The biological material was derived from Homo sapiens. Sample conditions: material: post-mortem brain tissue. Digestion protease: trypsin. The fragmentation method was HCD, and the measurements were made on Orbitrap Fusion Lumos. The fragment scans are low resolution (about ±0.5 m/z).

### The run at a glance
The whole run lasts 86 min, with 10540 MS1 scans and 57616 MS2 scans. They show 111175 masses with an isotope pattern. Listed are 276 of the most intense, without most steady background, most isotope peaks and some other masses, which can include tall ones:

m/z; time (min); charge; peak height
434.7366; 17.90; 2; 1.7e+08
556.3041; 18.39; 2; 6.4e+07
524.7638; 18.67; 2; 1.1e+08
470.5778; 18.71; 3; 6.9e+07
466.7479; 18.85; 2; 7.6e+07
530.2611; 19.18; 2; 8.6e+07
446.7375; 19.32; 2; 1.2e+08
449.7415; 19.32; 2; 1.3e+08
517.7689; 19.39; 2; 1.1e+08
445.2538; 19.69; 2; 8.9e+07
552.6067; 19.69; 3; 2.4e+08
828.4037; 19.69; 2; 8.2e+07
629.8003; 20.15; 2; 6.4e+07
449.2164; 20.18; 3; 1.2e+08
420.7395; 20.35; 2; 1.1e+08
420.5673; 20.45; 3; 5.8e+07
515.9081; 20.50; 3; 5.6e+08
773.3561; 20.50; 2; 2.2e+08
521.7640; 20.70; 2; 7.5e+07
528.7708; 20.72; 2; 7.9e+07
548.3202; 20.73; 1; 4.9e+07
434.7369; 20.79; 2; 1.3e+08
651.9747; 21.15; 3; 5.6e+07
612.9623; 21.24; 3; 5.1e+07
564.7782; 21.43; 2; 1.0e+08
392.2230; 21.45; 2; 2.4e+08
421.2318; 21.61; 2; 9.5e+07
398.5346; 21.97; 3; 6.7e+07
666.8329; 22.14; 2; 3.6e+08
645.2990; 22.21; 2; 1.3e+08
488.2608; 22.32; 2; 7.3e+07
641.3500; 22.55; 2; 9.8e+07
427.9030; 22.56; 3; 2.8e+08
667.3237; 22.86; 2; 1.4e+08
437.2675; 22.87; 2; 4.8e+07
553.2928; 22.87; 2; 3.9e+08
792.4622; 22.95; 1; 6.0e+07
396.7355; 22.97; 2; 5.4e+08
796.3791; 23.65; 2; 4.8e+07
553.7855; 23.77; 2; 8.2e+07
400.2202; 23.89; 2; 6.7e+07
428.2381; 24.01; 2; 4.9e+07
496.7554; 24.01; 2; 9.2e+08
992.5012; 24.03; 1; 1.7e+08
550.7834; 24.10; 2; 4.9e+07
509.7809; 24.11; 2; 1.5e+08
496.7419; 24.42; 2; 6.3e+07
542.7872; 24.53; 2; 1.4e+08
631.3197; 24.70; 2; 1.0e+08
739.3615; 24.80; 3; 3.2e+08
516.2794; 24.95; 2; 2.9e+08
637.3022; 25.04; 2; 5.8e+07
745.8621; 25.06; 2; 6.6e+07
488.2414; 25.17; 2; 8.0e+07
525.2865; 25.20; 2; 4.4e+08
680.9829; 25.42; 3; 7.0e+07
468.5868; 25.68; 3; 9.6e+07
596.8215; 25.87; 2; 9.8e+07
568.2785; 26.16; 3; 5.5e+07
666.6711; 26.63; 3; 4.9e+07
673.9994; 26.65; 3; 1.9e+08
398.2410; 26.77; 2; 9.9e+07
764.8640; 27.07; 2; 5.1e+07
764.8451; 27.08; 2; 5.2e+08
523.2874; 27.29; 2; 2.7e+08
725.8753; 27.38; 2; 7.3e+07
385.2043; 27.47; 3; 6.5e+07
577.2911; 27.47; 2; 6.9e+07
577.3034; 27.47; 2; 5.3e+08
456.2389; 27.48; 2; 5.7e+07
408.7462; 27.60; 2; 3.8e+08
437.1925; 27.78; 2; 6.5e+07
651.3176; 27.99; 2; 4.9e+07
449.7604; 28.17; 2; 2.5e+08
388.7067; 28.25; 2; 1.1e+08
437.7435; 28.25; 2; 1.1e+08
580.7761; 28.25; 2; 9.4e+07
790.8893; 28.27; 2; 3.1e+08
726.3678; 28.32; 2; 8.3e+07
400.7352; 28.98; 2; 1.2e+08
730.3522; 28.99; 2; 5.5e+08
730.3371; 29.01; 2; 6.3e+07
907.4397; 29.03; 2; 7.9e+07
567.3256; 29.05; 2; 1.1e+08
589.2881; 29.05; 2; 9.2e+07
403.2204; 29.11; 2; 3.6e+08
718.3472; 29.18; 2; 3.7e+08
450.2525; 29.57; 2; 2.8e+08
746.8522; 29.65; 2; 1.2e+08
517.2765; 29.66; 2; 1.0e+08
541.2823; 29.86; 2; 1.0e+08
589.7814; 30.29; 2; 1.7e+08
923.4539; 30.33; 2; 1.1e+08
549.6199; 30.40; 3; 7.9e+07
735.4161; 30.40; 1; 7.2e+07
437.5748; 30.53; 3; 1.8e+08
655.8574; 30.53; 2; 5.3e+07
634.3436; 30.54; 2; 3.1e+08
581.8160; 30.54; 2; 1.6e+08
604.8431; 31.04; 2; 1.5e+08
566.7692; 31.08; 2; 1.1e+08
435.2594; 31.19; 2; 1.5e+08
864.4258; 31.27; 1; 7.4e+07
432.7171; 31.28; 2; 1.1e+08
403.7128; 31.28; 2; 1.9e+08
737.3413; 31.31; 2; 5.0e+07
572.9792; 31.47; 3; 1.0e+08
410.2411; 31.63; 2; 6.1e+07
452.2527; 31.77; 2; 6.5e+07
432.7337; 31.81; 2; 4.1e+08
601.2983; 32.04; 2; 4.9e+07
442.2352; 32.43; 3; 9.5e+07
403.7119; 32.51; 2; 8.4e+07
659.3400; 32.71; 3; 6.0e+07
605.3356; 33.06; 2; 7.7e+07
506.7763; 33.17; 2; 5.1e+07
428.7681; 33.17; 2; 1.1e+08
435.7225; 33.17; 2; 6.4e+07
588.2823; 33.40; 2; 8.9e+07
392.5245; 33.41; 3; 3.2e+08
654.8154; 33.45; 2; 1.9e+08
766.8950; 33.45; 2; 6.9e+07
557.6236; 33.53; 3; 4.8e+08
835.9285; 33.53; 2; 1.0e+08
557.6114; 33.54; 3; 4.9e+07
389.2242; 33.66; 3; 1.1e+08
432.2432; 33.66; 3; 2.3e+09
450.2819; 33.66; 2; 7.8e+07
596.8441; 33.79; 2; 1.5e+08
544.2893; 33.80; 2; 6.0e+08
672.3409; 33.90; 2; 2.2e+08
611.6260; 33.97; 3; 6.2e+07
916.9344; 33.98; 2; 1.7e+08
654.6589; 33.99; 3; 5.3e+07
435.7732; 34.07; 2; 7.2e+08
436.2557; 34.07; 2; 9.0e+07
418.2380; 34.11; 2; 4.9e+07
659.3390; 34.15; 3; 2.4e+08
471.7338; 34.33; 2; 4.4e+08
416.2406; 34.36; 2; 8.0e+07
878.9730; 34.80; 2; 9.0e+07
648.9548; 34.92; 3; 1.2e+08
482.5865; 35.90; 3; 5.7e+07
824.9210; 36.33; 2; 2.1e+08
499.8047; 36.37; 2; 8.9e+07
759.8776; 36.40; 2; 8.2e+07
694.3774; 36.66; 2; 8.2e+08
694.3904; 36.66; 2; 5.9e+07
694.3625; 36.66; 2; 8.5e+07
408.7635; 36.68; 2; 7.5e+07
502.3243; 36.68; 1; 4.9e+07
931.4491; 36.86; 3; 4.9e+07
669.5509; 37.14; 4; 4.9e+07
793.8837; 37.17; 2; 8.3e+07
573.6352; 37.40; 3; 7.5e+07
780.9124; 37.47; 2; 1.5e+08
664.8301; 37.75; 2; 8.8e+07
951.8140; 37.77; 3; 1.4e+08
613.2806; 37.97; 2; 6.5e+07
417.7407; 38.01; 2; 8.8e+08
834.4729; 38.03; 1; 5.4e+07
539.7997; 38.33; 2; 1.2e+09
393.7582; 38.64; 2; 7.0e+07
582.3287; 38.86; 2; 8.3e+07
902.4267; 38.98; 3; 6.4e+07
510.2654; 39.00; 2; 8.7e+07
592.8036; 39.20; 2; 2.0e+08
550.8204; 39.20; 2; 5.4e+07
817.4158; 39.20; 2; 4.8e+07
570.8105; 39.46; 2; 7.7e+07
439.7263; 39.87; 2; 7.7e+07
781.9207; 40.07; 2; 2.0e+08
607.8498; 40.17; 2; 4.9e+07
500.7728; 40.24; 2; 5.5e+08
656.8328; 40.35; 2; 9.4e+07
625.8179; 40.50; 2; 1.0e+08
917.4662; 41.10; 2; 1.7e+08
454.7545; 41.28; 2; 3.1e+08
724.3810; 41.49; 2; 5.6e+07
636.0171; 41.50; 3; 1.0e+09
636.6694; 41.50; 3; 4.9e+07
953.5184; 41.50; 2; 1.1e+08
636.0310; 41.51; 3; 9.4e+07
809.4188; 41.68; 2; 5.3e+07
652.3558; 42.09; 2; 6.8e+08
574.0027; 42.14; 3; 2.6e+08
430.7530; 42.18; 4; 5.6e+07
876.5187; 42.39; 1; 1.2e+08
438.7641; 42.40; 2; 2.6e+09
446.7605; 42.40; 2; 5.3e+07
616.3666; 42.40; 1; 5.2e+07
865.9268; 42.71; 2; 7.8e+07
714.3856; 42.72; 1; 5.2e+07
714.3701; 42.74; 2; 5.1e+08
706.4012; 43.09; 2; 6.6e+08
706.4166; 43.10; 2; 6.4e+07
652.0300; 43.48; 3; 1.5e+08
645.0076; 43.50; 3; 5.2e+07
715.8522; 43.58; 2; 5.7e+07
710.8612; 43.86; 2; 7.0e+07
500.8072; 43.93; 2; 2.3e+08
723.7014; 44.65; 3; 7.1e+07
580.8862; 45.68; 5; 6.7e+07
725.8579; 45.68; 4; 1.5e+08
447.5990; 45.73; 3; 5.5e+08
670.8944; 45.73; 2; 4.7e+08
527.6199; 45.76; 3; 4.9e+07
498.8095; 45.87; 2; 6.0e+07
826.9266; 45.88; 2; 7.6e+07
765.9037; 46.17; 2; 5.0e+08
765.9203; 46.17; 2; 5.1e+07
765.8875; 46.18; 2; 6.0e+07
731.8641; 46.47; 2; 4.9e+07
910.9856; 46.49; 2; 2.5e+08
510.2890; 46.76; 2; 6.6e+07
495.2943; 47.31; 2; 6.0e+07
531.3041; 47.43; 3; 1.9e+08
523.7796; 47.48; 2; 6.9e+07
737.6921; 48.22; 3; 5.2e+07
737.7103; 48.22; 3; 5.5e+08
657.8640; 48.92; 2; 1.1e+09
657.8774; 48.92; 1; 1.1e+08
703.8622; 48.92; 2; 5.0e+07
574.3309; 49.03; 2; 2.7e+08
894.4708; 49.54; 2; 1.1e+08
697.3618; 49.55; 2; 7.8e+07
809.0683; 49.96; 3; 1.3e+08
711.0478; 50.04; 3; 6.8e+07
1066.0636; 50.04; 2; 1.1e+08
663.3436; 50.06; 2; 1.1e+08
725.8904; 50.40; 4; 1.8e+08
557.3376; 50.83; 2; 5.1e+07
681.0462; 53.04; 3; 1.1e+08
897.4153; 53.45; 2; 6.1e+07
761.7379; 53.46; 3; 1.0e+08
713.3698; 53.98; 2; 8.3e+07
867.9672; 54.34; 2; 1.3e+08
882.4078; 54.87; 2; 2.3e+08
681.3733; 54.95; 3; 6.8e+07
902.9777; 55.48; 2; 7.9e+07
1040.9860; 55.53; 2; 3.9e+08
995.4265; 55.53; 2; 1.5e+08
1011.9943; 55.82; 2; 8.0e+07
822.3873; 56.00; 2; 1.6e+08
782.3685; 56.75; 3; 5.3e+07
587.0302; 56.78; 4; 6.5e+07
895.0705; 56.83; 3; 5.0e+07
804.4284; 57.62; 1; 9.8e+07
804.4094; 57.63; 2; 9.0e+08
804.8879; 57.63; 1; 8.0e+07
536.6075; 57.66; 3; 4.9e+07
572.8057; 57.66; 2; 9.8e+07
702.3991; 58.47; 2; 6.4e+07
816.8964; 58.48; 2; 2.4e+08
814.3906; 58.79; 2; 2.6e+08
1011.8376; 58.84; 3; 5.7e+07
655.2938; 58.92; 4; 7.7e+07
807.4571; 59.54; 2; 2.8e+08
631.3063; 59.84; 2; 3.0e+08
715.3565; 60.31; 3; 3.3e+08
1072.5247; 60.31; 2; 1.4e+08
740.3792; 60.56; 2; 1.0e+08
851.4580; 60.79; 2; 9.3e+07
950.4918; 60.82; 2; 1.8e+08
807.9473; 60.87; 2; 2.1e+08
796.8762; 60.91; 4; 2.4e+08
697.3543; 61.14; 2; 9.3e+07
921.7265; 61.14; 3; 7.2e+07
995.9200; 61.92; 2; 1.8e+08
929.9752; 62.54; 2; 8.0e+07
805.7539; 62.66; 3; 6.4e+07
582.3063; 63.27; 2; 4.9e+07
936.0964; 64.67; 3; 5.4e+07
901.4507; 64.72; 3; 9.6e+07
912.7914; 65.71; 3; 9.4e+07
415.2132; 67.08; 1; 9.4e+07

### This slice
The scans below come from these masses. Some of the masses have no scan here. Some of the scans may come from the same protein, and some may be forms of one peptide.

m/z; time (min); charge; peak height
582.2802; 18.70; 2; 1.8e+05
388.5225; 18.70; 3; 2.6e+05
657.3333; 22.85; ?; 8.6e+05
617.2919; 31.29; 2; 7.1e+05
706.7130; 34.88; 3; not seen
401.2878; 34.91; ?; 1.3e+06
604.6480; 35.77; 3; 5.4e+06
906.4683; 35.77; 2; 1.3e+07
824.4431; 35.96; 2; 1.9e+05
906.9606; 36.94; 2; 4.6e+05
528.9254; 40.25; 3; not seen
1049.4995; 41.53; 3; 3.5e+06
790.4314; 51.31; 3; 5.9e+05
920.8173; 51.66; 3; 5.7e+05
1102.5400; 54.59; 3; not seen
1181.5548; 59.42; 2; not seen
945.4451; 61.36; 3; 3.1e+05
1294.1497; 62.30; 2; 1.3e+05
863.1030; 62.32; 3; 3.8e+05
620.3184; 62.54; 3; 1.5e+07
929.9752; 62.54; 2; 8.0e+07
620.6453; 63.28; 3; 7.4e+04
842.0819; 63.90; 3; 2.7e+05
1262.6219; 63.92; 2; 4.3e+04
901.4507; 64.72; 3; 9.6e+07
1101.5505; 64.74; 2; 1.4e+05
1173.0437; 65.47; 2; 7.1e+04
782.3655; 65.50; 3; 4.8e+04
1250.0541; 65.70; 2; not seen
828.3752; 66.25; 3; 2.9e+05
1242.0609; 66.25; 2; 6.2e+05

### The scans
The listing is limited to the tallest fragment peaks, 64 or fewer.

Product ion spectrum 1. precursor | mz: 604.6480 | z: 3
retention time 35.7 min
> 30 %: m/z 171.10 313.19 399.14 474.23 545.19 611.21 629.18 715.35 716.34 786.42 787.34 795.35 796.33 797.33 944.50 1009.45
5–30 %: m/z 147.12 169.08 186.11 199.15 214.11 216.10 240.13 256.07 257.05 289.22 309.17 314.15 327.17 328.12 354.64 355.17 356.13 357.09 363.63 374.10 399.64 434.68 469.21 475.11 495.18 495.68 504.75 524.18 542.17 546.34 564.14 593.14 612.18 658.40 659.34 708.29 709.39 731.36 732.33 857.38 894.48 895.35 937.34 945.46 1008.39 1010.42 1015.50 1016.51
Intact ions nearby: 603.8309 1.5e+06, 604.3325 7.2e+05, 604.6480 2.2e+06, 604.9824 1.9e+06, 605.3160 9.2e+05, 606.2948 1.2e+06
Candidate sequences:
1. QSSAPASPAASAAGLAGQAAK, very strong, 99%
From: Isoform 6 of Calcium/calmodulin-dependent protein kinase type II subunit gamma (CAMK2G, Q13555-6) (or a close relative)
Assigned peaks: 147.12 y_1+, 216.10 b_2+, 289.22 y_3+, 356.13 b_4-H2O+, 374.10 b_4+, 399.14 y_4-H2O+ or b_9++, 434.68 b_10++, 469.21 b_11-H2O++, 474.23 y_5+, 475.11 y_5+ iso1, 504.75 b_12-H2O++, 524.18 b_6-H2O+, 542.17 b_6+, 545.19 y_6+, 546.34 y_6+ iso1, 611.21 b_7-H2O+, 629.18 b_7+, 658.40 y_7+, 659.34 y_7+ iso1, 708.29 b_8-H2O+, 715.35 y_8+, 716.34 y_8+ iso1, 786.42 y_9+, 787.34 y_9+ iso1, 857.38 y_10+, 944.50 y_11+, 945.46 y_11+ iso1, 1008.39 b_12-H2O+, 1015.50 y_12+

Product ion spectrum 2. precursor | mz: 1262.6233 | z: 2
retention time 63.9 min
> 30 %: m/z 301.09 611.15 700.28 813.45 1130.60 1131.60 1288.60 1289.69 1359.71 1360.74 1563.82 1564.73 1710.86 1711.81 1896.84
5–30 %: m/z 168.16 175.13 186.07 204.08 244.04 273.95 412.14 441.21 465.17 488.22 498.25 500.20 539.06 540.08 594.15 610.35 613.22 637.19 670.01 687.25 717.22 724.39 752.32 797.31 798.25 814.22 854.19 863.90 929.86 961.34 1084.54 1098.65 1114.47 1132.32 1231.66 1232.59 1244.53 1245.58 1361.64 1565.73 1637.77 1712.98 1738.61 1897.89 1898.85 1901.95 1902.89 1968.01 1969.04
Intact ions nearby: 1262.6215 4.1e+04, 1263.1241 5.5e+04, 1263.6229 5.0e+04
Candidate sequences:
1. QGDQQAWFGFAGTPGYLSPEVLR, very strong, 99%
From: Calcium/calmodulin-dependent protein kinase type II subunit beta (CAMK2B, Q13554) (or a close relative)
Assigned peaks: 168.16 b_2-H2O+, 175.13 y_1+, 186.07 b_2+, 301.09 b_3+, 412.14 b_4-NH3+, 498.25 y_4-H2O+, 539.06 b_5-H2O+, 540.08 b_5-NH3+, 610.35 b_6-H2O+, 611.15 b_6-NH3+, 613.22 y_5+, 700.28 y_6+, 797.31 b_7-NH3+, 798.25 b_7-NH3+ iso1, 813.45 y_7+, 961.34 b_8+, 1130.60 y_10+, 1131.60 y_10+ iso1, 1231.66 y_11+, 1288.60 y_12+, 1289.69 y_12+ iso1, 1359.71 y_13+, 1360.74 y_13+ iso1, 1563.82 y_15+, 1564.73 y_15+ iso1, 1710.86 y_16+, 1711.81 b_16+, 1712.98 b_16+ iso1, 1896.84 y_17+, 1897.89 y_17+ iso1, 1968.01 y_18+, 1969.04 y_18+ iso1

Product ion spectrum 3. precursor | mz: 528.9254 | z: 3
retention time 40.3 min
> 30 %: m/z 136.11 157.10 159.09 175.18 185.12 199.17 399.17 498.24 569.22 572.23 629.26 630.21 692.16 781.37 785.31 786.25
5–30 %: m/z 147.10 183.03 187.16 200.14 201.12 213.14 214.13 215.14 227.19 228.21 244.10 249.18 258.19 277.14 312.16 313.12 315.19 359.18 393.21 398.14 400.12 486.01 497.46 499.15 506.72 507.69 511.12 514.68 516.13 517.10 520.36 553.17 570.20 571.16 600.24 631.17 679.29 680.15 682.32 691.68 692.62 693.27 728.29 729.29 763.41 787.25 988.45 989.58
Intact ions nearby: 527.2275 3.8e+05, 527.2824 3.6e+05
Candidate sequences:
1. LAQEN[Deamidated]GWGVMVSHR, strong, 90%
From: Gamma-enolase (ENO2, P09104)
Assigned peaks: 157.10 a_2+ or y_1-H2O+, 159.09 W immonium, 175.18 y_1+, 185.12 b_2+, 312.16 y_2+, 313.12 b_3+, 315.19 y_5++, 393.21 y_7++, 399.17 y_3+, 400.12 y_3+ iso1, 498.24 y_4+, 499.15 y_4+ iso1, 514.68 y_9++, 572.23 y_10++, 629.26 y_5+, 630.21 y_5+ iso1, 728.29 y_6+, 785.31 y_7+, 786.25 y_7+ iso1

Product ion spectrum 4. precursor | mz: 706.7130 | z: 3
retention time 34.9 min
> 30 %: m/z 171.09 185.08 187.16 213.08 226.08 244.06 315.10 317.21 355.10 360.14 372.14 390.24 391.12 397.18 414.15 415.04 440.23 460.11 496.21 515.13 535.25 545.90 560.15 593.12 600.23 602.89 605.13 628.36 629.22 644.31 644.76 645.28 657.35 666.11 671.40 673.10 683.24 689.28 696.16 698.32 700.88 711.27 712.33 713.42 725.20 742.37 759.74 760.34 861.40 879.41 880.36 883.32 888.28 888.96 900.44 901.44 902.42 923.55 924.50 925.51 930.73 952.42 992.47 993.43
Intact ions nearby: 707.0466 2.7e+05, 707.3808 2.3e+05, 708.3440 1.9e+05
Candidate sequences:
1. ADGVKEPQTTVIHNPVDGIK, very strong, 99%
From: a variant or close relative of Calcium/calmodulin-dependent protein kinase type II subunit beta (CAMK2B, Q13554)
Assigned peaks: 244.06 b_3+, 317.21 y_3+, 600.23 b_6+, 628.36 y_6+, 629.22 y_6+ iso1, 689.28 b_13++, 700.88 parent-H2O+++, 711.27 y_13++, 742.37 y_7+, 760.34 y_14++, 879.41 y_8+, 880.36 y_8+ iso1, 888.96 y_16++, 901.44 b_17++, 992.47 y_9+, 993.43 y_9+ iso1

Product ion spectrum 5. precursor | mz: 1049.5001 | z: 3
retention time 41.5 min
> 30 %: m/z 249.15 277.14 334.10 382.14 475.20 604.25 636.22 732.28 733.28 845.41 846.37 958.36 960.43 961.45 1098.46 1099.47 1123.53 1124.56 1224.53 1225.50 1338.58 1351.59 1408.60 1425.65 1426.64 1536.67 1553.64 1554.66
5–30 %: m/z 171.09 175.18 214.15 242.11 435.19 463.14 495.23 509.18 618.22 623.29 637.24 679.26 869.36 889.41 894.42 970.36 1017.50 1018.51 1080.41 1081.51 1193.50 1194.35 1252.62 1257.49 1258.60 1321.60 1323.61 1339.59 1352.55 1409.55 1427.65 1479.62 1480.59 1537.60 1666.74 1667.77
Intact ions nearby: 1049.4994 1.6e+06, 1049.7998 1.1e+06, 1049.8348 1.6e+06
Candidate sequences:
1. FEGEPATHTQPGVQLQSNTYDLQESNVR via the M+1 peak, weak, 60%
2. FEGEPATHTQPGVQLQSN[Deamidated]TYDLQESNVR, very weak, 20%
From: Septin-6 (SEPTIN6, Q14141), if the peptide is right
Assigned peaks (best match): 175.18 y_1+, 249.15 a_2+, 277.14 b_2+, 334.10 b_3+, 435.19 b_8++ or a_4+, 463.14 b_4+, 475.20 y_4+, 604.25 y_5+, 732.28 y_6+ or b_7+, 845.41 y_7+, 846.37 y_7+ iso1, 869.36 b_8+, 960.43 y_8+, 970.36 b_9+, 1080.41 b_10-H2O+, 1081.51 b_10-H2O+ iso1, 1098.46 b_10+, 1099.47 b_10+ iso1, 1123.53 y_9+, 1124.56 y_9+ iso1, 1224.53 y_10+, 1225.50 y_10+ iso1, 1252.62 b_12+, 1258.60 y_22++, 1321.60 y_11-NH3+, 1323.61 a_13+, 1338.58 y_11+, 1339.59 y_11+ iso1, 1351.59 b_13+, 1352.55 b_13+ iso1, 1408.60 y_12-NH3+, 1409.55 y_12-NH3+ iso1, 1425.65 y_12+, 1426.64 y_12+ iso1, 1479.62 b_14+, 1480.59 b_14+ iso1, 1536.67 y_13-NH3+, 1537.60 y_13-NH3+ iso1, 1553.64 y_13+, 1554.66 y_13+ iso1, 1666.74 y_14+, 1667.77 y_14+ iso1

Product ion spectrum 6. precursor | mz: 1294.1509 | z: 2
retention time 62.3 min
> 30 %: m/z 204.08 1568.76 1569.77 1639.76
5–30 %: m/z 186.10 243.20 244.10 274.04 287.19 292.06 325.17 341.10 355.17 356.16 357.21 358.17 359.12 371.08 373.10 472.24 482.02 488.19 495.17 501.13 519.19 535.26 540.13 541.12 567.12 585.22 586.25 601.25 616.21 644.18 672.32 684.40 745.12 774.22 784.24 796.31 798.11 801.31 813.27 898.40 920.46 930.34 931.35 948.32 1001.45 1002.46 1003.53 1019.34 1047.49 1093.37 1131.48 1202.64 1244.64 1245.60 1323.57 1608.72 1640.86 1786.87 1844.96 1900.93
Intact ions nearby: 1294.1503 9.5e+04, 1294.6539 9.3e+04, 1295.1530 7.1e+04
Candidate sequences:
1. ATNVGDEGGFAPNILENSEALELVK, very strong, 99%
From: Gamma-enolase (ENO2, P09104)
Assigned peaks: 341.10 y_3-H2O+, 358.17 a_4+, 359.12 y_3+, 488.19 y_4+, 540.13 b_6-H2O+, 601.25 y_5+, 672.32 y_6+, 784.24 b_9-NH3+, 801.31 b_9+ or y_7+, 930.34 b_10-H2O+, 931.35 b_10-NH3+, 948.32 b_10+, 1001.45 b_11-H2O+, 1002.46 y_9+, 1003.53 y_9+ iso1, 1019.34 b_11+, 1131.48 y_10+, 1244.64 y_11+, 1245.60 y_11+ iso1, 1568.76 y_14+, 1569.77 y_14+ iso1, 1639.76 y_15+, 1640.86 y_15+ iso1, 1786.87 y_16+, 1900.93 y_18+

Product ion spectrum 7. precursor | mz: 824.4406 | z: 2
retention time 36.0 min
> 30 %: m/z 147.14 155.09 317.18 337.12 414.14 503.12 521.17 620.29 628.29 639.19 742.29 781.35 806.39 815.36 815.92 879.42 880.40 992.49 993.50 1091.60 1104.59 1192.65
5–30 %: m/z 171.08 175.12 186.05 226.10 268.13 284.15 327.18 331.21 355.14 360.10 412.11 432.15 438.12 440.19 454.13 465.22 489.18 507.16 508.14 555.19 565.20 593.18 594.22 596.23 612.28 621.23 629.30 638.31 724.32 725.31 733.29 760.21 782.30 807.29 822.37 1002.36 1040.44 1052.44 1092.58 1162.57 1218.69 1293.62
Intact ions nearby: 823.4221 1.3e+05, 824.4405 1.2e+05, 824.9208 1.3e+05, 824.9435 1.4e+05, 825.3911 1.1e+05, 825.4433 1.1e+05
Compared with scan 4, the neutral mass is about 470.25 Da lighter. The peaks in common include that scan's y_3+, y_6+, y_7+, y_8+ and y_9+.
Candidate sequences:
1. EPQTTVIHNPVDGIK, very strong, 99%
From: Calcium/calmodulin-dependent protein kinase type II subunit beta (CAMK2B, Q13554)
Assigned peaks: 147.14 y_1+, 317.18 y_3+, 327.18 a_3+, 337.12 b_3-H2O+, 355.14 b_3+, 432.15 y_4+, 438.12 b_4-H2O+, 440.19 y_8++, 628.29 y_6+, 629.30 y_6+ iso1, 638.31 b_6-H2O+, 639.19 b_6-NH3+, 724.32 y_7-H2O+, 742.29 y_7+, 815.36 parent-H2O++, 879.42 y_8+, 880.40 y_8+ iso1, 992.49 y_9+, 993.50 y_9+ iso1, 1002.36 b_9-H2O+, 1091.60 y_10+, 1092.58 y_10+ iso1, 1192.65 y_11+, 1293.62 y_12+

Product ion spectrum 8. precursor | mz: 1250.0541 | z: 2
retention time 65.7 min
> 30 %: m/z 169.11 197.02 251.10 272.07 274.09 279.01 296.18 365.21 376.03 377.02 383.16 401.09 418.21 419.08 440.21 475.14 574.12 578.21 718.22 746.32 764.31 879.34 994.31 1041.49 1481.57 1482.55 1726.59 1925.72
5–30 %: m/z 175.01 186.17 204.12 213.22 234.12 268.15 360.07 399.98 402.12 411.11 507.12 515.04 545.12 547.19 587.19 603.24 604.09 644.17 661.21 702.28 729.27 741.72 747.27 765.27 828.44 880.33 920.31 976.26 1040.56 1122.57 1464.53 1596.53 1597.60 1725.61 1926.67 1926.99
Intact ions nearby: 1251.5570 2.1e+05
Candidate sequences:
1. DYPVVSIEDPFDQDDWAAW[Oxidation]SK, moderate, 75%
From: Gamma-enolase (ENO2, P09104), if the peptide is right
Assigned peaks: 234.12 y_2+, 251.10 a_2+, 279.01 b_2+, 376.03 b_3+, 475.14 b_4+, 507.12 y_4+, 574.12 b_5+, 578.21 y_5+, 644.17 b_6-NH3+, 661.21 b_6+, 741.72 y_12++, 746.32 a_7+ or y_6-H2O+, 764.31 y_6+, 765.27 y_6+ iso1, 879.34 y_7+, 880.33 y_7+ iso1, 920.31 y_15++, 976.26 y_8-H2O+, 994.31 y_8+, 1122.57 y_9+, 1464.53 y_12-NH3+, 1481.57 y_12+, 1482.55 y_12+ iso1, 1596.53 y_13+, 1597.60 y_13+ iso1, 1725.61 y_14+, 1925.72 y_16+, 1926.67 y_16+ iso1

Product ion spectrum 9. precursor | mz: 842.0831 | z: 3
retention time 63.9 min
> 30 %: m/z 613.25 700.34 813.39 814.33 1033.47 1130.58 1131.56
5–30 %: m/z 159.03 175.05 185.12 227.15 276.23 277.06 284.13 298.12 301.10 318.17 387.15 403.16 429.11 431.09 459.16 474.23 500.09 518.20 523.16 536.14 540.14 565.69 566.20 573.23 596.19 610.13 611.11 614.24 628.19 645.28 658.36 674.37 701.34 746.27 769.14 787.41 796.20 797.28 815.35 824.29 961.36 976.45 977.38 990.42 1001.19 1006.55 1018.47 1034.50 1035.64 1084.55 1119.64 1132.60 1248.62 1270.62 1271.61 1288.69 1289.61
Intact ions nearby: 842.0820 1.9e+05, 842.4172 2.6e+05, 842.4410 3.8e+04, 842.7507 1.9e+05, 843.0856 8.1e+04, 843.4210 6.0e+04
The same neutral mass as scan 2, in a different charge state and at about the same time. The peaks in common include that scan's b_3+, b_8+, y_1+, y_5+, y_6+, y_7+, y_10+ and y_12+.
Candidate sequences:
1. QGDQQAWFGFAGTPGYLSPEVLR, very strong, 99%
From: Calcium/calmodulin-dependent protein kinase type II subunit beta (CAMK2B, Q13554) (or a close relative)
Assigned peaks: 159.03 W immonium, 175.05 y_1+, 284.13 b_3-NH3+, 301.10 b_3+, 387.15 y_3+, 429.11 b_4+, 540.14 b_5-NH3+, 565.69 y_10++, 596.19 y_5-NH3+, 611.11 b_6-NH3+, 613.25 y_5+, 614.24 y_5+ iso1, 628.19 b_6+, 645.28 y_12++, 700.34 y_6+, 701.34 y_6+ iso1, 746.27 b_14++, 796.20 b_7-H2O+, 797.28 b_7-NH3+, 813.39 y_7+, 814.33 b_7+, 815.35 b_7+ iso1, 961.36 b_8+, 976.45 y_8+, 977.38 y_8+ iso1, 990.42 a_9+, 1018.47 b_9+, 1033.47 y_9+, 1034.50 y_9+ iso1, 1130.58 y_10+, 1131.56 y_10+ iso1, 1270.62 y_12-H2O+, 1288.69 y_12+, 1289.61 y_12+ iso1

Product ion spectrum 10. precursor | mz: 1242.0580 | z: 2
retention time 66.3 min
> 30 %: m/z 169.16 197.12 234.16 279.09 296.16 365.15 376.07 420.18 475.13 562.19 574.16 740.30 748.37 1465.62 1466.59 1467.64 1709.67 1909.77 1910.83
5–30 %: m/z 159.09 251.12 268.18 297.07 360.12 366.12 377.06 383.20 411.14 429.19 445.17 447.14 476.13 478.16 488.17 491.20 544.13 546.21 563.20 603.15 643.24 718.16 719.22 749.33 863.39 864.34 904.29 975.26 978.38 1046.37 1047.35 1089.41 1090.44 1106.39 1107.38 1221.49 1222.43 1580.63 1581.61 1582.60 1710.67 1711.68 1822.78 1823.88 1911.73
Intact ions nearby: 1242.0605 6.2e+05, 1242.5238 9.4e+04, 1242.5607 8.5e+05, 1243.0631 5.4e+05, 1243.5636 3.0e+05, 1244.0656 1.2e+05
Candidate sequences:
1. DYPVVSIEDPFDQDDWAAWSK, very strong, 99%
From: Gamma-enolase (ENO2, P09104)
Assigned peaks: 159.09 W immonium, 234.16 y_2+, 251.12 a_2+, 279.09 b_2+, 376.07 b_3+, 377.06 b_3+ iso1, 420.18 y_3+, 447.14 a_4+, 475.13 b_4+, 476.13 b_4+ iso1, 491.20 y_4+, 546.21 a_5+, 562.19 y_5+, 563.20 y_5+ iso1, 574.16 b_5+, 643.24 b_6-H2O+, 748.37 y_6+, 749.33 y_6+ iso1, 863.39 y_7+, 864.34 y_7+ iso1, 978.38 y_8+, 1089.41 y_9-NH3+, 1106.39 y_9+, 1107.38 y_9+ iso1, 1221.49 y_10+, 1222.43 y_10+ iso1, 1465.62 y_12+, 1466.59 y_12+ iso1, 1580.63 y_13+, 1581.61 y_13+ iso1, 1709.67 y_14+, 1710.67 y_14+ iso1, 1822.78 y_15+, 1823.88 y_15+ iso1, 1909.77 y_16+, 1910.83 y_16+ iso1

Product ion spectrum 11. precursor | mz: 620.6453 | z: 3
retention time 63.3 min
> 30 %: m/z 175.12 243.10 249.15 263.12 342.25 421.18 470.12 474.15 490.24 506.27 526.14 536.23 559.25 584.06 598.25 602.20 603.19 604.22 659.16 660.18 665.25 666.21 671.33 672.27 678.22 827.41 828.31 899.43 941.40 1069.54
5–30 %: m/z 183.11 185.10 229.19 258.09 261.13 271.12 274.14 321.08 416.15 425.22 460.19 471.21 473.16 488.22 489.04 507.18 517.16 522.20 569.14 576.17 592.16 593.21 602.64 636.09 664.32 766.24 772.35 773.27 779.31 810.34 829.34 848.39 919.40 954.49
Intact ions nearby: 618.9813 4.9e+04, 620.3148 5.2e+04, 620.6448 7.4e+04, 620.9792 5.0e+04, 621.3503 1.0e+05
Candidate sequences:
1. YITGDQLGALYQ[Deamidated]DFVR, very strong, 98%
From: Gamma-enolase (ENO2, P09104)
Assigned peaks: 175.12 y_1+, 249.15 a_2+, 274.14 y_2+, 421.18 y_3+, 460.19 b_9++, 522.20 a_5+, 536.23 y_4+, 592.16 y_10++, 598.25 b_11++, 665.25 y_5+, 678.22 b_6+, 773.27 b_7-H2O+, 810.34 y_6-H2O+, 828.31 y_6+, 829.34 y_6+ iso1, 848.39 b_8+, 919.40 b_9+, 941.40 y_7+, 1069.54 y_9+

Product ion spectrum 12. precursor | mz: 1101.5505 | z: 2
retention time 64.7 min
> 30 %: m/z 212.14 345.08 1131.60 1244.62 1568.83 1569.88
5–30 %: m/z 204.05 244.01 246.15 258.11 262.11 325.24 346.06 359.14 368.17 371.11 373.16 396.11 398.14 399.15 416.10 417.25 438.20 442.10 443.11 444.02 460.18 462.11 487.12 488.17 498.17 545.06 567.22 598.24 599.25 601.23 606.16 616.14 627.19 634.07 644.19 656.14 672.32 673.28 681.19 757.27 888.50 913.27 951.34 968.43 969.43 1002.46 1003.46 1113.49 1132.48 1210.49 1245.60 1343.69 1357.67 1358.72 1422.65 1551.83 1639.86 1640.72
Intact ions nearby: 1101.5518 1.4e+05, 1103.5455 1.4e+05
Relative to scan 6, the neutral mass is about 385.20 Da lighter. Recurring here: that scan's y_4+, y_5+, y_6+, y_9+, y_10+, y_11+, y_14+ and y_15+. Moved by the same mass: scan 6's b_11+ to 634.07 (b_7+ here).
Candidate sequences:
1. GDEGGFAPNILENSEALELVK, very strong, 99%
From: Gamma-enolase (ENO2, P09104)
Assigned peaks: 246.15 y_2+, 359.14 y_3+ or b_4+, 398.14 b_5-H2O+, 416.10 b_5+, 488.17 y_4+, 545.06 b_6-H2O+, 601.23 y_5+, 606.16 a_7+, 616.14 b_7-H2O+, 634.07 b_7+, 672.32 y_6+, 888.50 y_8+, 1002.46 y_9+, 1113.49 y_10-H2O+, 1131.60 y_10+, 1132.48 y_10+ iso1, 1244.62 y_11+, 1245.60 y_11+ iso1, 1357.67 y_12+, 1358.72 y_12+ iso1, 1551.83 y_14-NH3+, 1568.83 y_14+, 1569.88 y_14+ iso1, 1639.86 y_15+, 1640.72 y_15+ iso1

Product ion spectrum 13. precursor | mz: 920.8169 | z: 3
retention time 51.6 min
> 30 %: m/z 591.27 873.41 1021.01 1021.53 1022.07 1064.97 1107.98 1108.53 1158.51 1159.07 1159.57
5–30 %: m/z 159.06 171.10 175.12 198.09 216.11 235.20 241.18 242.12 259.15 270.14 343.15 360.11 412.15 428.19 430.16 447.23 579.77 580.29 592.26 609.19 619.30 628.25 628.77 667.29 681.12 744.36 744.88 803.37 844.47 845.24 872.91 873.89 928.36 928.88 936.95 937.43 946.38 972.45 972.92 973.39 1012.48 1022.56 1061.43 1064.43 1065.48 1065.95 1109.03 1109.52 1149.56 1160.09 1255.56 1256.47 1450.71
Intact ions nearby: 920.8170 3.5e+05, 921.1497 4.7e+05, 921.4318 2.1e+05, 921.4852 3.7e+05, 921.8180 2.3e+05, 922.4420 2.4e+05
Candidate sequences:
1. VSTR[Deamidated]TSSPAQGAEASVSALRPDLGFVR, strong, 90%
From: Plasmolipin (PLLP, Q9Y342)
Assigned peaks: 159.06 a_2+, 175.12 y_1+, 270.14 b_3-H2O+, 428.19 b_4-NH3+, 591.27 y_5+, 592.26 y_5+ iso1, 628.25 b_13-H2O++, 681.12 y_20+++, 744.88 y_14++, 803.37 y_7+, 844.47 y_16++, 873.41 y_17++, 937.43 y_18++, 972.45 y_19++, 1021.53 y_20++, 1064.97 y_21++, 1108.53 y_22++, 1149.56 y_23-H2O++, 1159.07 y_23++, 1255.56 b_13-H2O+, 1256.47 b_13-H2O+ iso1

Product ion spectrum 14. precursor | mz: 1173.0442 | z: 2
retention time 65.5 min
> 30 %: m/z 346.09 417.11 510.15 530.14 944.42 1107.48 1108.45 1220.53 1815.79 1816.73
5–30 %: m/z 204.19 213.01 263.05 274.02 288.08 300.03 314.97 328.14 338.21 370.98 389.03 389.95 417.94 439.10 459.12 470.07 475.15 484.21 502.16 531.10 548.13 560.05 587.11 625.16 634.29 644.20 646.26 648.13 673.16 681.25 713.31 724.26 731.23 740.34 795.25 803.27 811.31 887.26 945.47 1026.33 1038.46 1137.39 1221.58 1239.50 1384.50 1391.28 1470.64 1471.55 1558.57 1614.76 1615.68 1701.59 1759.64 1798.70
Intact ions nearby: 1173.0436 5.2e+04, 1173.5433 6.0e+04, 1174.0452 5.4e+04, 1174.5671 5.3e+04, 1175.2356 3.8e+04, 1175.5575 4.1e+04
Candidate sequences:
1. [Gln->pyro-Glu]-QSFAIGGSGSSYIYGYVDATYR, very strong, 99%
From: Proteasome subunit beta type-6 (PSMB6, P28072)
Assigned peaks: 328.14 b_3-H2O+, 338.21 y_2+, 346.09 b_3+, 389.03 a_4+, 417.11 b_4+, 417.94 b_4+ iso1, 439.10 y_3+, 502.16 a_5+, 510.15 y_4+, 530.14 b_5+, 531.10 b_5+ iso1, 587.11 b_6+, 625.16 y_5+, 644.20 b_7+, 713.31 b_8-H2O+, 724.26 y_6+, 731.23 b_8+, 887.26 y_7+, 944.42 y_8+, 945.47 y_8+ iso1, 1107.48 y_9+, 1108.45 y_9+ iso1, 1220.53 y_10+, 1221.58 y_10+ iso1, 1384.50 b_14-NH3+, 1470.64 y_12+, 1471.55 y_12+ iso1, 1614.76 y_14+, 1615.68 y_14+ iso1, 1701.59 y_15+, 1798.70 y_17-NH3+, 1815.79 y_17+, 1816.73 y_17+ iso1

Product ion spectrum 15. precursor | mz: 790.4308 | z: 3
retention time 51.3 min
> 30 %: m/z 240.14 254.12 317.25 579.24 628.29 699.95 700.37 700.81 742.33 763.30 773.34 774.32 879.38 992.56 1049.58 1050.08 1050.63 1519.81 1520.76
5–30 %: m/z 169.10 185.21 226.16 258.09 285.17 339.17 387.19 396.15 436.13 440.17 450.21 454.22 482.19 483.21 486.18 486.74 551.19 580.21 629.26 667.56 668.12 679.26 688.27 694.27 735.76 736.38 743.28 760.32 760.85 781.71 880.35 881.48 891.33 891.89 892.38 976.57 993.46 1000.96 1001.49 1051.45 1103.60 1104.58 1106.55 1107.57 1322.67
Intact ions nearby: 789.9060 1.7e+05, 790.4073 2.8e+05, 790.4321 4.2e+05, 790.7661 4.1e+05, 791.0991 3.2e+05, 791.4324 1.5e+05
Relative to scan 7, this peptide measures about 721.40 Da heavier. Recurring here: that scan's y_3+, y_6+, y_7+, y_8+, y_8++ and y_9+.
Candidate sequences:
1. GTLPPAALEPQ[Deamidated]TTVIHNPVDGIK, moderate, 80%
From: Calcium/calmodulin-dependent protein kinase type II subunit beta (CAMK2B, Q13554), if the peptide is right
Assigned peaks: 185.21 b_4++, 254.12 b_3-H2O+, 317.25 y_3+, 440.17 y_8++, 628.29 y_6+, 629.26 y_6+ iso1, 700.37 y_20+++, 742.33 y_7+, 743.28 y_7+ iso1, 760.32 y_14++, 879.38 y_8+, 880.35 y_8+ iso1, 992.56 y_9+, 993.46 y_9+ iso1, 1001.49 y_19++, 1049.58 y_20++, 1106.55 y_21++, 1519.81 y_14+, 1520.76 y_14+ iso1

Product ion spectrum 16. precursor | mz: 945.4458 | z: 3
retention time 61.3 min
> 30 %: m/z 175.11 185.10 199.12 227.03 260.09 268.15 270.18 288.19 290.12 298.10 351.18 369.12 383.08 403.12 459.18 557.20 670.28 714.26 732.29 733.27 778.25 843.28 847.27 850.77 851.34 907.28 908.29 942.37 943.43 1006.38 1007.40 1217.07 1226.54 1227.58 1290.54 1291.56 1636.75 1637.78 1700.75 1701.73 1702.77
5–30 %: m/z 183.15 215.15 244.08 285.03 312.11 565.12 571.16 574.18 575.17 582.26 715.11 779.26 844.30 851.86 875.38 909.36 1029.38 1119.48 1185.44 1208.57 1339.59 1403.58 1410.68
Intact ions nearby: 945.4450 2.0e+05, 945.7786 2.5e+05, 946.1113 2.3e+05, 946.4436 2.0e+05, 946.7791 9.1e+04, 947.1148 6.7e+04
Candidate sequences:
1. IC[Propionamide]DPGLTSFEPEALGNLVEGM[Oxidation]DFHR, moderate, 70%
From: Calcium/calmodulin-dependent protein kinase type II subunit beta (CAMK2B, Q13554), if the peptide is right
Assigned peaks: 175.11 y_1+, 260.09 a_2+, 312.11 y_2+, 403.12 b_3+, 459.18 y_3+, 557.20 b_5+, 574.18 y_4+, 670.28 b_6+, 778.25 y_6+, 779.26 y_6+ iso1, 850.77 y_15++, 907.28 y_7+, 908.29 y_7+ iso1, 1006.38 y_8+, 1007.40 y_8+ iso1, 1029.38 b_19++, 1119.48 y_9+, 1217.07 y_22++, 1290.54 y_11+, 1291.56 y_11+ iso1, 1403.58 y_12+, 1700.75 y_15+, 1701.73 y_15+ iso1

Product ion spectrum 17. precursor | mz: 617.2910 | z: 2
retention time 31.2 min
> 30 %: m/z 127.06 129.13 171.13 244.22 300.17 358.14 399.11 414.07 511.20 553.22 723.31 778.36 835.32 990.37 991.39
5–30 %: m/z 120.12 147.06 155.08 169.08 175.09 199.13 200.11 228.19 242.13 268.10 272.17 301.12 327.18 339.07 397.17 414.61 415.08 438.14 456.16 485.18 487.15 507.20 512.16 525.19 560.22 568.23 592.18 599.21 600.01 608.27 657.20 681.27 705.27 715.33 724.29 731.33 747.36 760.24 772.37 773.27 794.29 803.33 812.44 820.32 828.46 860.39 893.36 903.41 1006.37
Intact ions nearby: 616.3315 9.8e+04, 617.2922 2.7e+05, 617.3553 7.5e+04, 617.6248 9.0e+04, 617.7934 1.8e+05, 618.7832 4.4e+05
Candidate sequences:
1. EPQRGM[Oxidation]GSMPK, moderate, 65%
2. EPQRGMGSM[Oxidation]PK, very weak, 30%
The doubt is over which residue is modified.
From: Coronin-1B (CORO1B, Q9BR76)
Assigned peaks (best match): 129.13 y_1-H2O+, 147.06 y_1+, 199.13 a_2+, 244.22 y_2+, 327.18 a_3+, 358.14 b_6++ or y_3-NH3+, 511.20 b_4+, 512.16 b_4+ iso1, 553.22 y_10++, 568.23 b_5+, 608.27 parent-H2O++, 705.27 y_7-H2O+, 715.33 b_6+, 723.31 y_7+, 724.29 y_7+ iso1, 772.37 b_7+, 990.37 b_9+, 991.39 b_9+ iso1

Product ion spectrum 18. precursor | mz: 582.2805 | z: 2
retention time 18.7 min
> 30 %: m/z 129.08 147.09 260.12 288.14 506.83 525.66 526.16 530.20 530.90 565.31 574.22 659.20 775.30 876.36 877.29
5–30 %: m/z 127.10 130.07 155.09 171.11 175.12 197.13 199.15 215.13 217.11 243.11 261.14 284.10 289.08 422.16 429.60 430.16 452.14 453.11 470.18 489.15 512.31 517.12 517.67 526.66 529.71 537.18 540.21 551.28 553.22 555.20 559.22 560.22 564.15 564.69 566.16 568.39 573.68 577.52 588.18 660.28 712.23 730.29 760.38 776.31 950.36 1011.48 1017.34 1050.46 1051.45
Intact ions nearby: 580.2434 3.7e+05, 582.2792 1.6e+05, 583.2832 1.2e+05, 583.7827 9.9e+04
Candidate sequences:
1. LC[Propionamide]TGHEYAAK, strong, 90%
From: Calcium/calmodulin-dependent protein kinase type II subunit beta (CAMK2B, Q13554)
Assigned peaks: 129.08 y_1-H2O+, 147.09 y_1+, 260.12 a_2+, 288.14 b_2+, 452.14 y_4+, 525.66 y_9++, 565.31 b_5-H2O+, 566.16 b_5-H2O+ iso1, 574.22 parent-NH3++, 712.23 b_6+, 775.30 y_7+, 776.31 y_7+ iso1, 876.36 y_8+, 877.29 y_8+ iso1, 1017.34 b_9+, 1050.46 y_9+, 1051.45 y_9+ iso1

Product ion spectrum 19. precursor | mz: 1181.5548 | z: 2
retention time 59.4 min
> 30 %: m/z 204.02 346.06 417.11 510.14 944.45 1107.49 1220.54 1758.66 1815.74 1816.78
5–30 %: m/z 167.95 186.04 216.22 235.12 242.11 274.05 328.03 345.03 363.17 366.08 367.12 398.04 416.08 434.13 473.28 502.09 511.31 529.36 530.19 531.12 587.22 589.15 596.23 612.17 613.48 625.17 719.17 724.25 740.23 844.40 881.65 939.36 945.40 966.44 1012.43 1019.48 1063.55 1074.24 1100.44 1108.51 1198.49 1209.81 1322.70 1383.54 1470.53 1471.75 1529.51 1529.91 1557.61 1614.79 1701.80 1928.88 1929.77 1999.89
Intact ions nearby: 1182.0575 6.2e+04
Against scan 14, this peptide measures about 17.02 Da heavier. The peaks in common include that scan's y_6+, y_8+, y_9+, y_10+, y_12+, y_14+, y_15+ and y_17+. Shifted by that mass: scan 14's b_3+ to 363.17, b_4+ to 434.13.
Candidate sequences:
1. QSFAIGGSGSSYIYGYVDATYR, very strong, 99%
From: Proteasome subunit beta type-6 (PSMB6, P28072)
Assigned peaks: 216.22 b_2+, 345.03 b_3-H2O+, 346.06 b_3-NH3+, 363.17 b_3+, 416.08 b_4-H2O+, 417.11 b_4-NH3+, 434.13 b_4+, 510.14 y_4+, 511.31 y_4+ iso1, 529.36 b_5-H2O+, 530.19 b_5-NH3+, 587.22 b_6-NH3+, 625.17 y_5+, 724.25 y_6+, 944.45 y_8+, 945.40 y_8+ iso1, 1074.24 y_20++, 1107.49 y_9+, 1108.51 y_9+ iso1, 1220.54 y_10+, 1383.54 y_11+, 1470.53 y_12+, 1557.61 y_13+, 1614.79 y_14+, 1701.80 y_15+, 1758.66 y_16+, 1815.74 y_17+, 1816.78 y_17+ iso1, 1928.88 y_18+, 1999.89 y_19+

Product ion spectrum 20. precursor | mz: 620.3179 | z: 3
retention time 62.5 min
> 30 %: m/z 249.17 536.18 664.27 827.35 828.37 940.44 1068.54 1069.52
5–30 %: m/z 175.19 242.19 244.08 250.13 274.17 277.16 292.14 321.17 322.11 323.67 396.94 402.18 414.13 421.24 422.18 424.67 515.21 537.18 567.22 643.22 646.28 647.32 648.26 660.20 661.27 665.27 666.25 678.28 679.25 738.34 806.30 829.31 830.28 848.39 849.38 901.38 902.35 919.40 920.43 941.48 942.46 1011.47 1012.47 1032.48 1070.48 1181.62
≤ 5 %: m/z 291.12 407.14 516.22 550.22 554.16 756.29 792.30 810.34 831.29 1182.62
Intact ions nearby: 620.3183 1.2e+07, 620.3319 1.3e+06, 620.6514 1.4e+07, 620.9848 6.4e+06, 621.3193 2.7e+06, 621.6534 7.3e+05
Compared with scan 11, this peptide measures about 0.98 Da lighter. Recurring here: that scan's b_6+, b_9+, y_1+, y_2+, y_3+ and y_4+.
Candidate sequences:
1. YITGDQLGALYQDFVR, very strong, 99%
From: Gamma-enolase (ENO2, P09104)
Assigned peaks: 175.19 y_1+, 249.17 a_2+, 274.17 y_2+, 277.16 b_2+, 421.24 y_3+, 422.18 y_3+ iso1, 424.67 b_8++, 536.18 y_4+, 537.18 y_4+ iso1, 550.22 b_5+, 647.32 y_5-NH3+, 648.26 y_5-NH3+ iso1, 660.20 b_6-H2O+, 664.27 y_5+, 665.27 y_5+ iso1, 678.28 b_6+, 679.25 b_6+ iso1, 810.34 y_6-NH3+, 827.35 y_6+, 828.37 y_6+ iso1, 848.39 b_8+ or y_15++, 901.38 b_9-H2O+, 919.40 b_9+, 920.43 b_9+ iso1, 940.44 y_7+, 941.48 y_7+ iso1, 1011.47 y_8+, 1012.47 y_8+ iso1, 1032.48 b_10+, 1068.54 y_9+, 1069.52 y_9+ iso1, 1181.62 y_10+, 1182.62 y_10+ iso1

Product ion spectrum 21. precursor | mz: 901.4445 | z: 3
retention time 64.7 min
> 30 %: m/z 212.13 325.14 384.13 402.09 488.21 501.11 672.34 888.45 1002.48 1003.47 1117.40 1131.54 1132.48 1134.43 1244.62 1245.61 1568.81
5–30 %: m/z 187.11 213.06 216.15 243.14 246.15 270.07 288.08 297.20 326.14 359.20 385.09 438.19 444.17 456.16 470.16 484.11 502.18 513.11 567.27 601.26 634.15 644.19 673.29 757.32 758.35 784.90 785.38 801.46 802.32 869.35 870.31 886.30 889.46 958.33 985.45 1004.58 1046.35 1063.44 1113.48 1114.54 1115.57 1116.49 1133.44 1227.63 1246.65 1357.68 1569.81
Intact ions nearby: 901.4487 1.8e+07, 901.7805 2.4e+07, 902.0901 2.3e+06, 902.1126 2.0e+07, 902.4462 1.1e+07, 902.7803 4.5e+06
Against scan 6, this peptide measures about 115.02 Da heavier. Shared peaks include that scan's y_3+, y_4+, y_5+, y_6+, y_9+, y_10+, y_11+ and y_14+. Shifted by that mass: scan 6's b_10+ to 1063.44 (b_11+ here), b_11+ to 1134.43 (b_12+ here).
Candidate sequences:
1. DATNVGDEGGFAPNILENSEALELVK, very strong, 99%
From: Gamma-enolase (ENO2, P09104)
Assigned peaks: 187.11 b_2+, 246.15 y_2+, 270.07 b_3-H2O+, 288.08 b_3+, 359.20 y_3+, 384.13 b_4-H2O+, 402.09 b_4+, 470.16 y_4-H2O+, 484.11 b_5-NH3+, 488.21 y_4+, 501.11 b_5+, 502.18 b_5+ iso1, 601.26 y_5+, 672.34 y_6+, 784.90 y_14++, 801.46 y_7+, 888.45 y_8+, 889.46 y_8+ iso1, 985.45 y_9-NH3+, 1002.48 y_9+, 1003.47 y_9+ iso1, 1046.35 b_11-NH3+, 1063.44 b_11+, 1113.48 y_10-H2O+, 1114.54 y_10-NH3+, 1115.57 y_10-NH3+ iso1, 1116.49 b_12-H2O+, 1117.40 b_12-NH3+, 1131.54 y_10+, 1132.48 y_10+ iso1, 1134.43 b_12+, 1227.63 y_11-NH3+, 1244.62 y_11+, 1245.61 y_11+ iso1, 1357.68 y_12+, 1568.81 y_14+, 1569.81 y_14+ iso1

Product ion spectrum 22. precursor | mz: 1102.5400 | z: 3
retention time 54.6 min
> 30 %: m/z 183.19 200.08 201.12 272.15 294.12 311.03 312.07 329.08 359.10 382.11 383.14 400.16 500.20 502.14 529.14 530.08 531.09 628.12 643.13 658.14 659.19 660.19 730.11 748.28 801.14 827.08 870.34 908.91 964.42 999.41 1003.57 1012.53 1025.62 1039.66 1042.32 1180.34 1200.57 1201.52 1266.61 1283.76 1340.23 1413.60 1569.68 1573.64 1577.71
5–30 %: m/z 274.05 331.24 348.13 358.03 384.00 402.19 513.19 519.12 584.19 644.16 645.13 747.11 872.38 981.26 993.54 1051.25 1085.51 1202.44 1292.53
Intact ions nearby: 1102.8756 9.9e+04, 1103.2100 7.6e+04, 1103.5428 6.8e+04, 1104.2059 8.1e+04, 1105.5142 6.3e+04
Candidate sequences:
1. QAEAFLNNQEYVLAHTEM[Oxidation]PTTLEGAEAAIK, weak, 40%
From: Spectrin beta chain, non-erythrocytic 1 (SPTBN1, Q01082), if the peptide is right
Assigned peaks: 200.08 b_2+, 274.05 b_5++, 311.03 b_3-H2O+, 312.07 b_3-NH3+, 329.08 b_3+, 331.24 y_3+, 382.11 b_4-H2O+, 383.14 b_4-NH3+, 384.00 b_4-NH3+ iso1, 400.16 b_4+, 402.19 y_4+, 513.19 y_5-H2O+, 519.12 a_5+, 529.14 b_5-H2O+, 584.19 y_6-H2O+, 659.19 y_7+, 870.34 b_8-H2O+, 993.54 y_27+++, 999.41 y_19++, 1085.51 y_11-H2O+, 1200.57 y_12+, 1266.61 y_23++, 1577.71 y_15+

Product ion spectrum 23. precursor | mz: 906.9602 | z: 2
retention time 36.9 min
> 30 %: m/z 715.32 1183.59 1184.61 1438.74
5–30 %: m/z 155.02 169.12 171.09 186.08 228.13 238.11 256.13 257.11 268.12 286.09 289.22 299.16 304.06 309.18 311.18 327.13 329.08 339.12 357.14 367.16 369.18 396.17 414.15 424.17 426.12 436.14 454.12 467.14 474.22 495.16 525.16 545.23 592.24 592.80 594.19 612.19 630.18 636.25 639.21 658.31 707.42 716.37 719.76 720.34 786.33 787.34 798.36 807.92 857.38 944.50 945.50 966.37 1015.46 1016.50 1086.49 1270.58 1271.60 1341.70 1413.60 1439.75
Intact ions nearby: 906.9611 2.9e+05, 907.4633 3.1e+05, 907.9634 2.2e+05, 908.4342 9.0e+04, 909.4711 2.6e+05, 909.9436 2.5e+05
Against scan 1, the neutral mass is about 0.98 Da heavier. The peaks in common include that scan's y_5+, y_6+, y_7+, y_8+, y_9+, y_10+, y_11+ and y_12+.
Candidate sequences:
1. Q[Deamidated]SSAPASPAASAAGLAGQAAK, very strong, 99%
From: Isoform 6 of Calcium/calmodulin-dependent protein kinase type II subunit gamma (CAMK2G, Q13555-6) (or a close relative)
Assigned peaks: 286.09 b_3-H2O+, 289.22 y_3+, 304.06 b_3+, 357.14 b_4-H2O+, 454.12 b_5-H2O+, 474.22 y_5+, 525.16 b_6-H2O+, 545.23 y_6+, 592.24 y_14++, 612.19 b_7-H2O+, 630.18 b_7+, 636.25 y_15++, 658.31 y_7+, 715.32 y_8+, 716.37 y_8+ iso1, 720.34 y_17++, 786.33 y_9+, 787.34 y_9+ iso1, 798.36 b_9+, 857.38 y_10+, 944.50 y_11+, 945.50 y_11+ iso1, 1015.46 y_12+, 1016.50 y_12+ iso1, 1086.49 y_13+, 1183.59 y_14+, 1184.61 y_14+ iso1, 1270.58 y_15+, 1271.60 y_15+ iso1, 1341.70 y_16+, 1438.74 y_17+, 1439.75 y_17+ iso1

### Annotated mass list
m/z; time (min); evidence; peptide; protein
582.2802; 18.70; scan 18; LC[Propionamide]TGHEYAAK; CAMK2B
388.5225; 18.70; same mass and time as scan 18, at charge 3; LC[Propionamide]TGHEYAAK; CAMK2B
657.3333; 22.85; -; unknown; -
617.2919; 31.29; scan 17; EPQRGM[Oxidation]GSMPK (site uncertain); CORO1B
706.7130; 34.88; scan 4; ADGVKEPQTTVIHNPVDGIK; a variant or close relative of CAMK2B
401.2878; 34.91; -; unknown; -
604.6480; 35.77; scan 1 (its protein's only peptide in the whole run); QSSAPASPAASAAGLAGQAAK; CAMK2G (or a close relative) (rests on one peptide)
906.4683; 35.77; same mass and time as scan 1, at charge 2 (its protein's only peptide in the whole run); QSSAPASPAASAAGLAGQAAK; CAMK2G (or a close relative) (rests on one peptide)
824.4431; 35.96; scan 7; EPQTTVIHNPVDGIK; CAMK2B
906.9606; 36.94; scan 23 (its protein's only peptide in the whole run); Q[Deamidated]SSAPASPAASAAGLAGQAAK; CAMK2G (or a close relative) (rests on one peptide)
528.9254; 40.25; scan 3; LAQEN[Deamidated]GWGVMVSHR; ENO2
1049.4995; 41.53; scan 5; FEGEPATHTQPGVQLQSNTYDLQESNVR via the M+1 peak (uncertain); SEPTIN6, if the peptide is right
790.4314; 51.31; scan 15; GTLPPAALEPQ[Deamidated]TTVIHNPVDGIK (uncertain); CAMK2B, if the peptide is right
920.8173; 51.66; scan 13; VSTR[Deamidated]TSSPAQGAEASVSALRPDLGFVR; PLLP
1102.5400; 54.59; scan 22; QAEAFLNNQEYVLAHTEM[Oxidation]PTTLEGAEAAIK (only a guess); SPTBN1, if the peptide is right
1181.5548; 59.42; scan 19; QSFAIGGSGSSYIYGYVDATYR; PSMB6
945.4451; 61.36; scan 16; IC[Propionamide]DPGLTSFEPEALGNLVEGM[Oxidation]DFHR (uncertain); CAMK2B, if the peptide is right
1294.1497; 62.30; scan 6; ATNVGDEGGFAPNILENSEALELVK; ENO2
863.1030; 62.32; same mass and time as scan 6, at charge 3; ATNVGDEGGFAPNILENSEALELVK; ENO2
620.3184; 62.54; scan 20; YITGDQLGALYQDFVR; ENO2
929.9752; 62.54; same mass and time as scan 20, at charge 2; YITGDQLGALYQDFVR; ENO2
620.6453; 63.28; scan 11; YITGDQLGALYQ[Deamidated]DFVR; ENO2
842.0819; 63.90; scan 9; QGDQQAWFGFAGTPGYLSPEVLR; CAMK2B (or a close relative)
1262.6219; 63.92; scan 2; QGDQQAWFGFAGTPGYLSPEVLR; CAMK2B (or a close relative)
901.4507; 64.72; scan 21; DATNVGDEGGFAPNILENSEALELVK; ENO2
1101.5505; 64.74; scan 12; GDEGGFAPNILENSEALELVK; ENO2
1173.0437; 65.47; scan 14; [Gln->pyro-Glu]-QSFAIGGSGSSYIYGYVDATYR; PSMB6
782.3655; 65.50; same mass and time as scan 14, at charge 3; [Gln->pyro-Glu]-QSFAIGGSGSSYIYGYVDATYR; PSMB6
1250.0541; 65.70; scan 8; DYPVVSIEDPFDQDDWAAW[Oxidation]SK (uncertain); ENO2, if the peptide is right
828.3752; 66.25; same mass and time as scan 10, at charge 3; DYPVVSIEDPFDQDDWAAWSK; ENO2
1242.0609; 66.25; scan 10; DYPVVSIEDPFDQDDWAAWSK; ENO2

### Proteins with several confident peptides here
- Scans 2, 4, 7, 9 and 18: 4 peptides of Calcium/calmodulin-dependent protein kinase type II subunit beta (CAMK2B, Q13554) or of its close relatives. Scans 15 and 16 may belong here too.
- Scans 3, 6, 10, 11, 12, 20 and 21: 6 peptides of Gamma-enolase (ENO2, P09104). These scans cover residues 203-228, 270-306 and 359-372 of its 434 residues. Scan 8 may belong here too.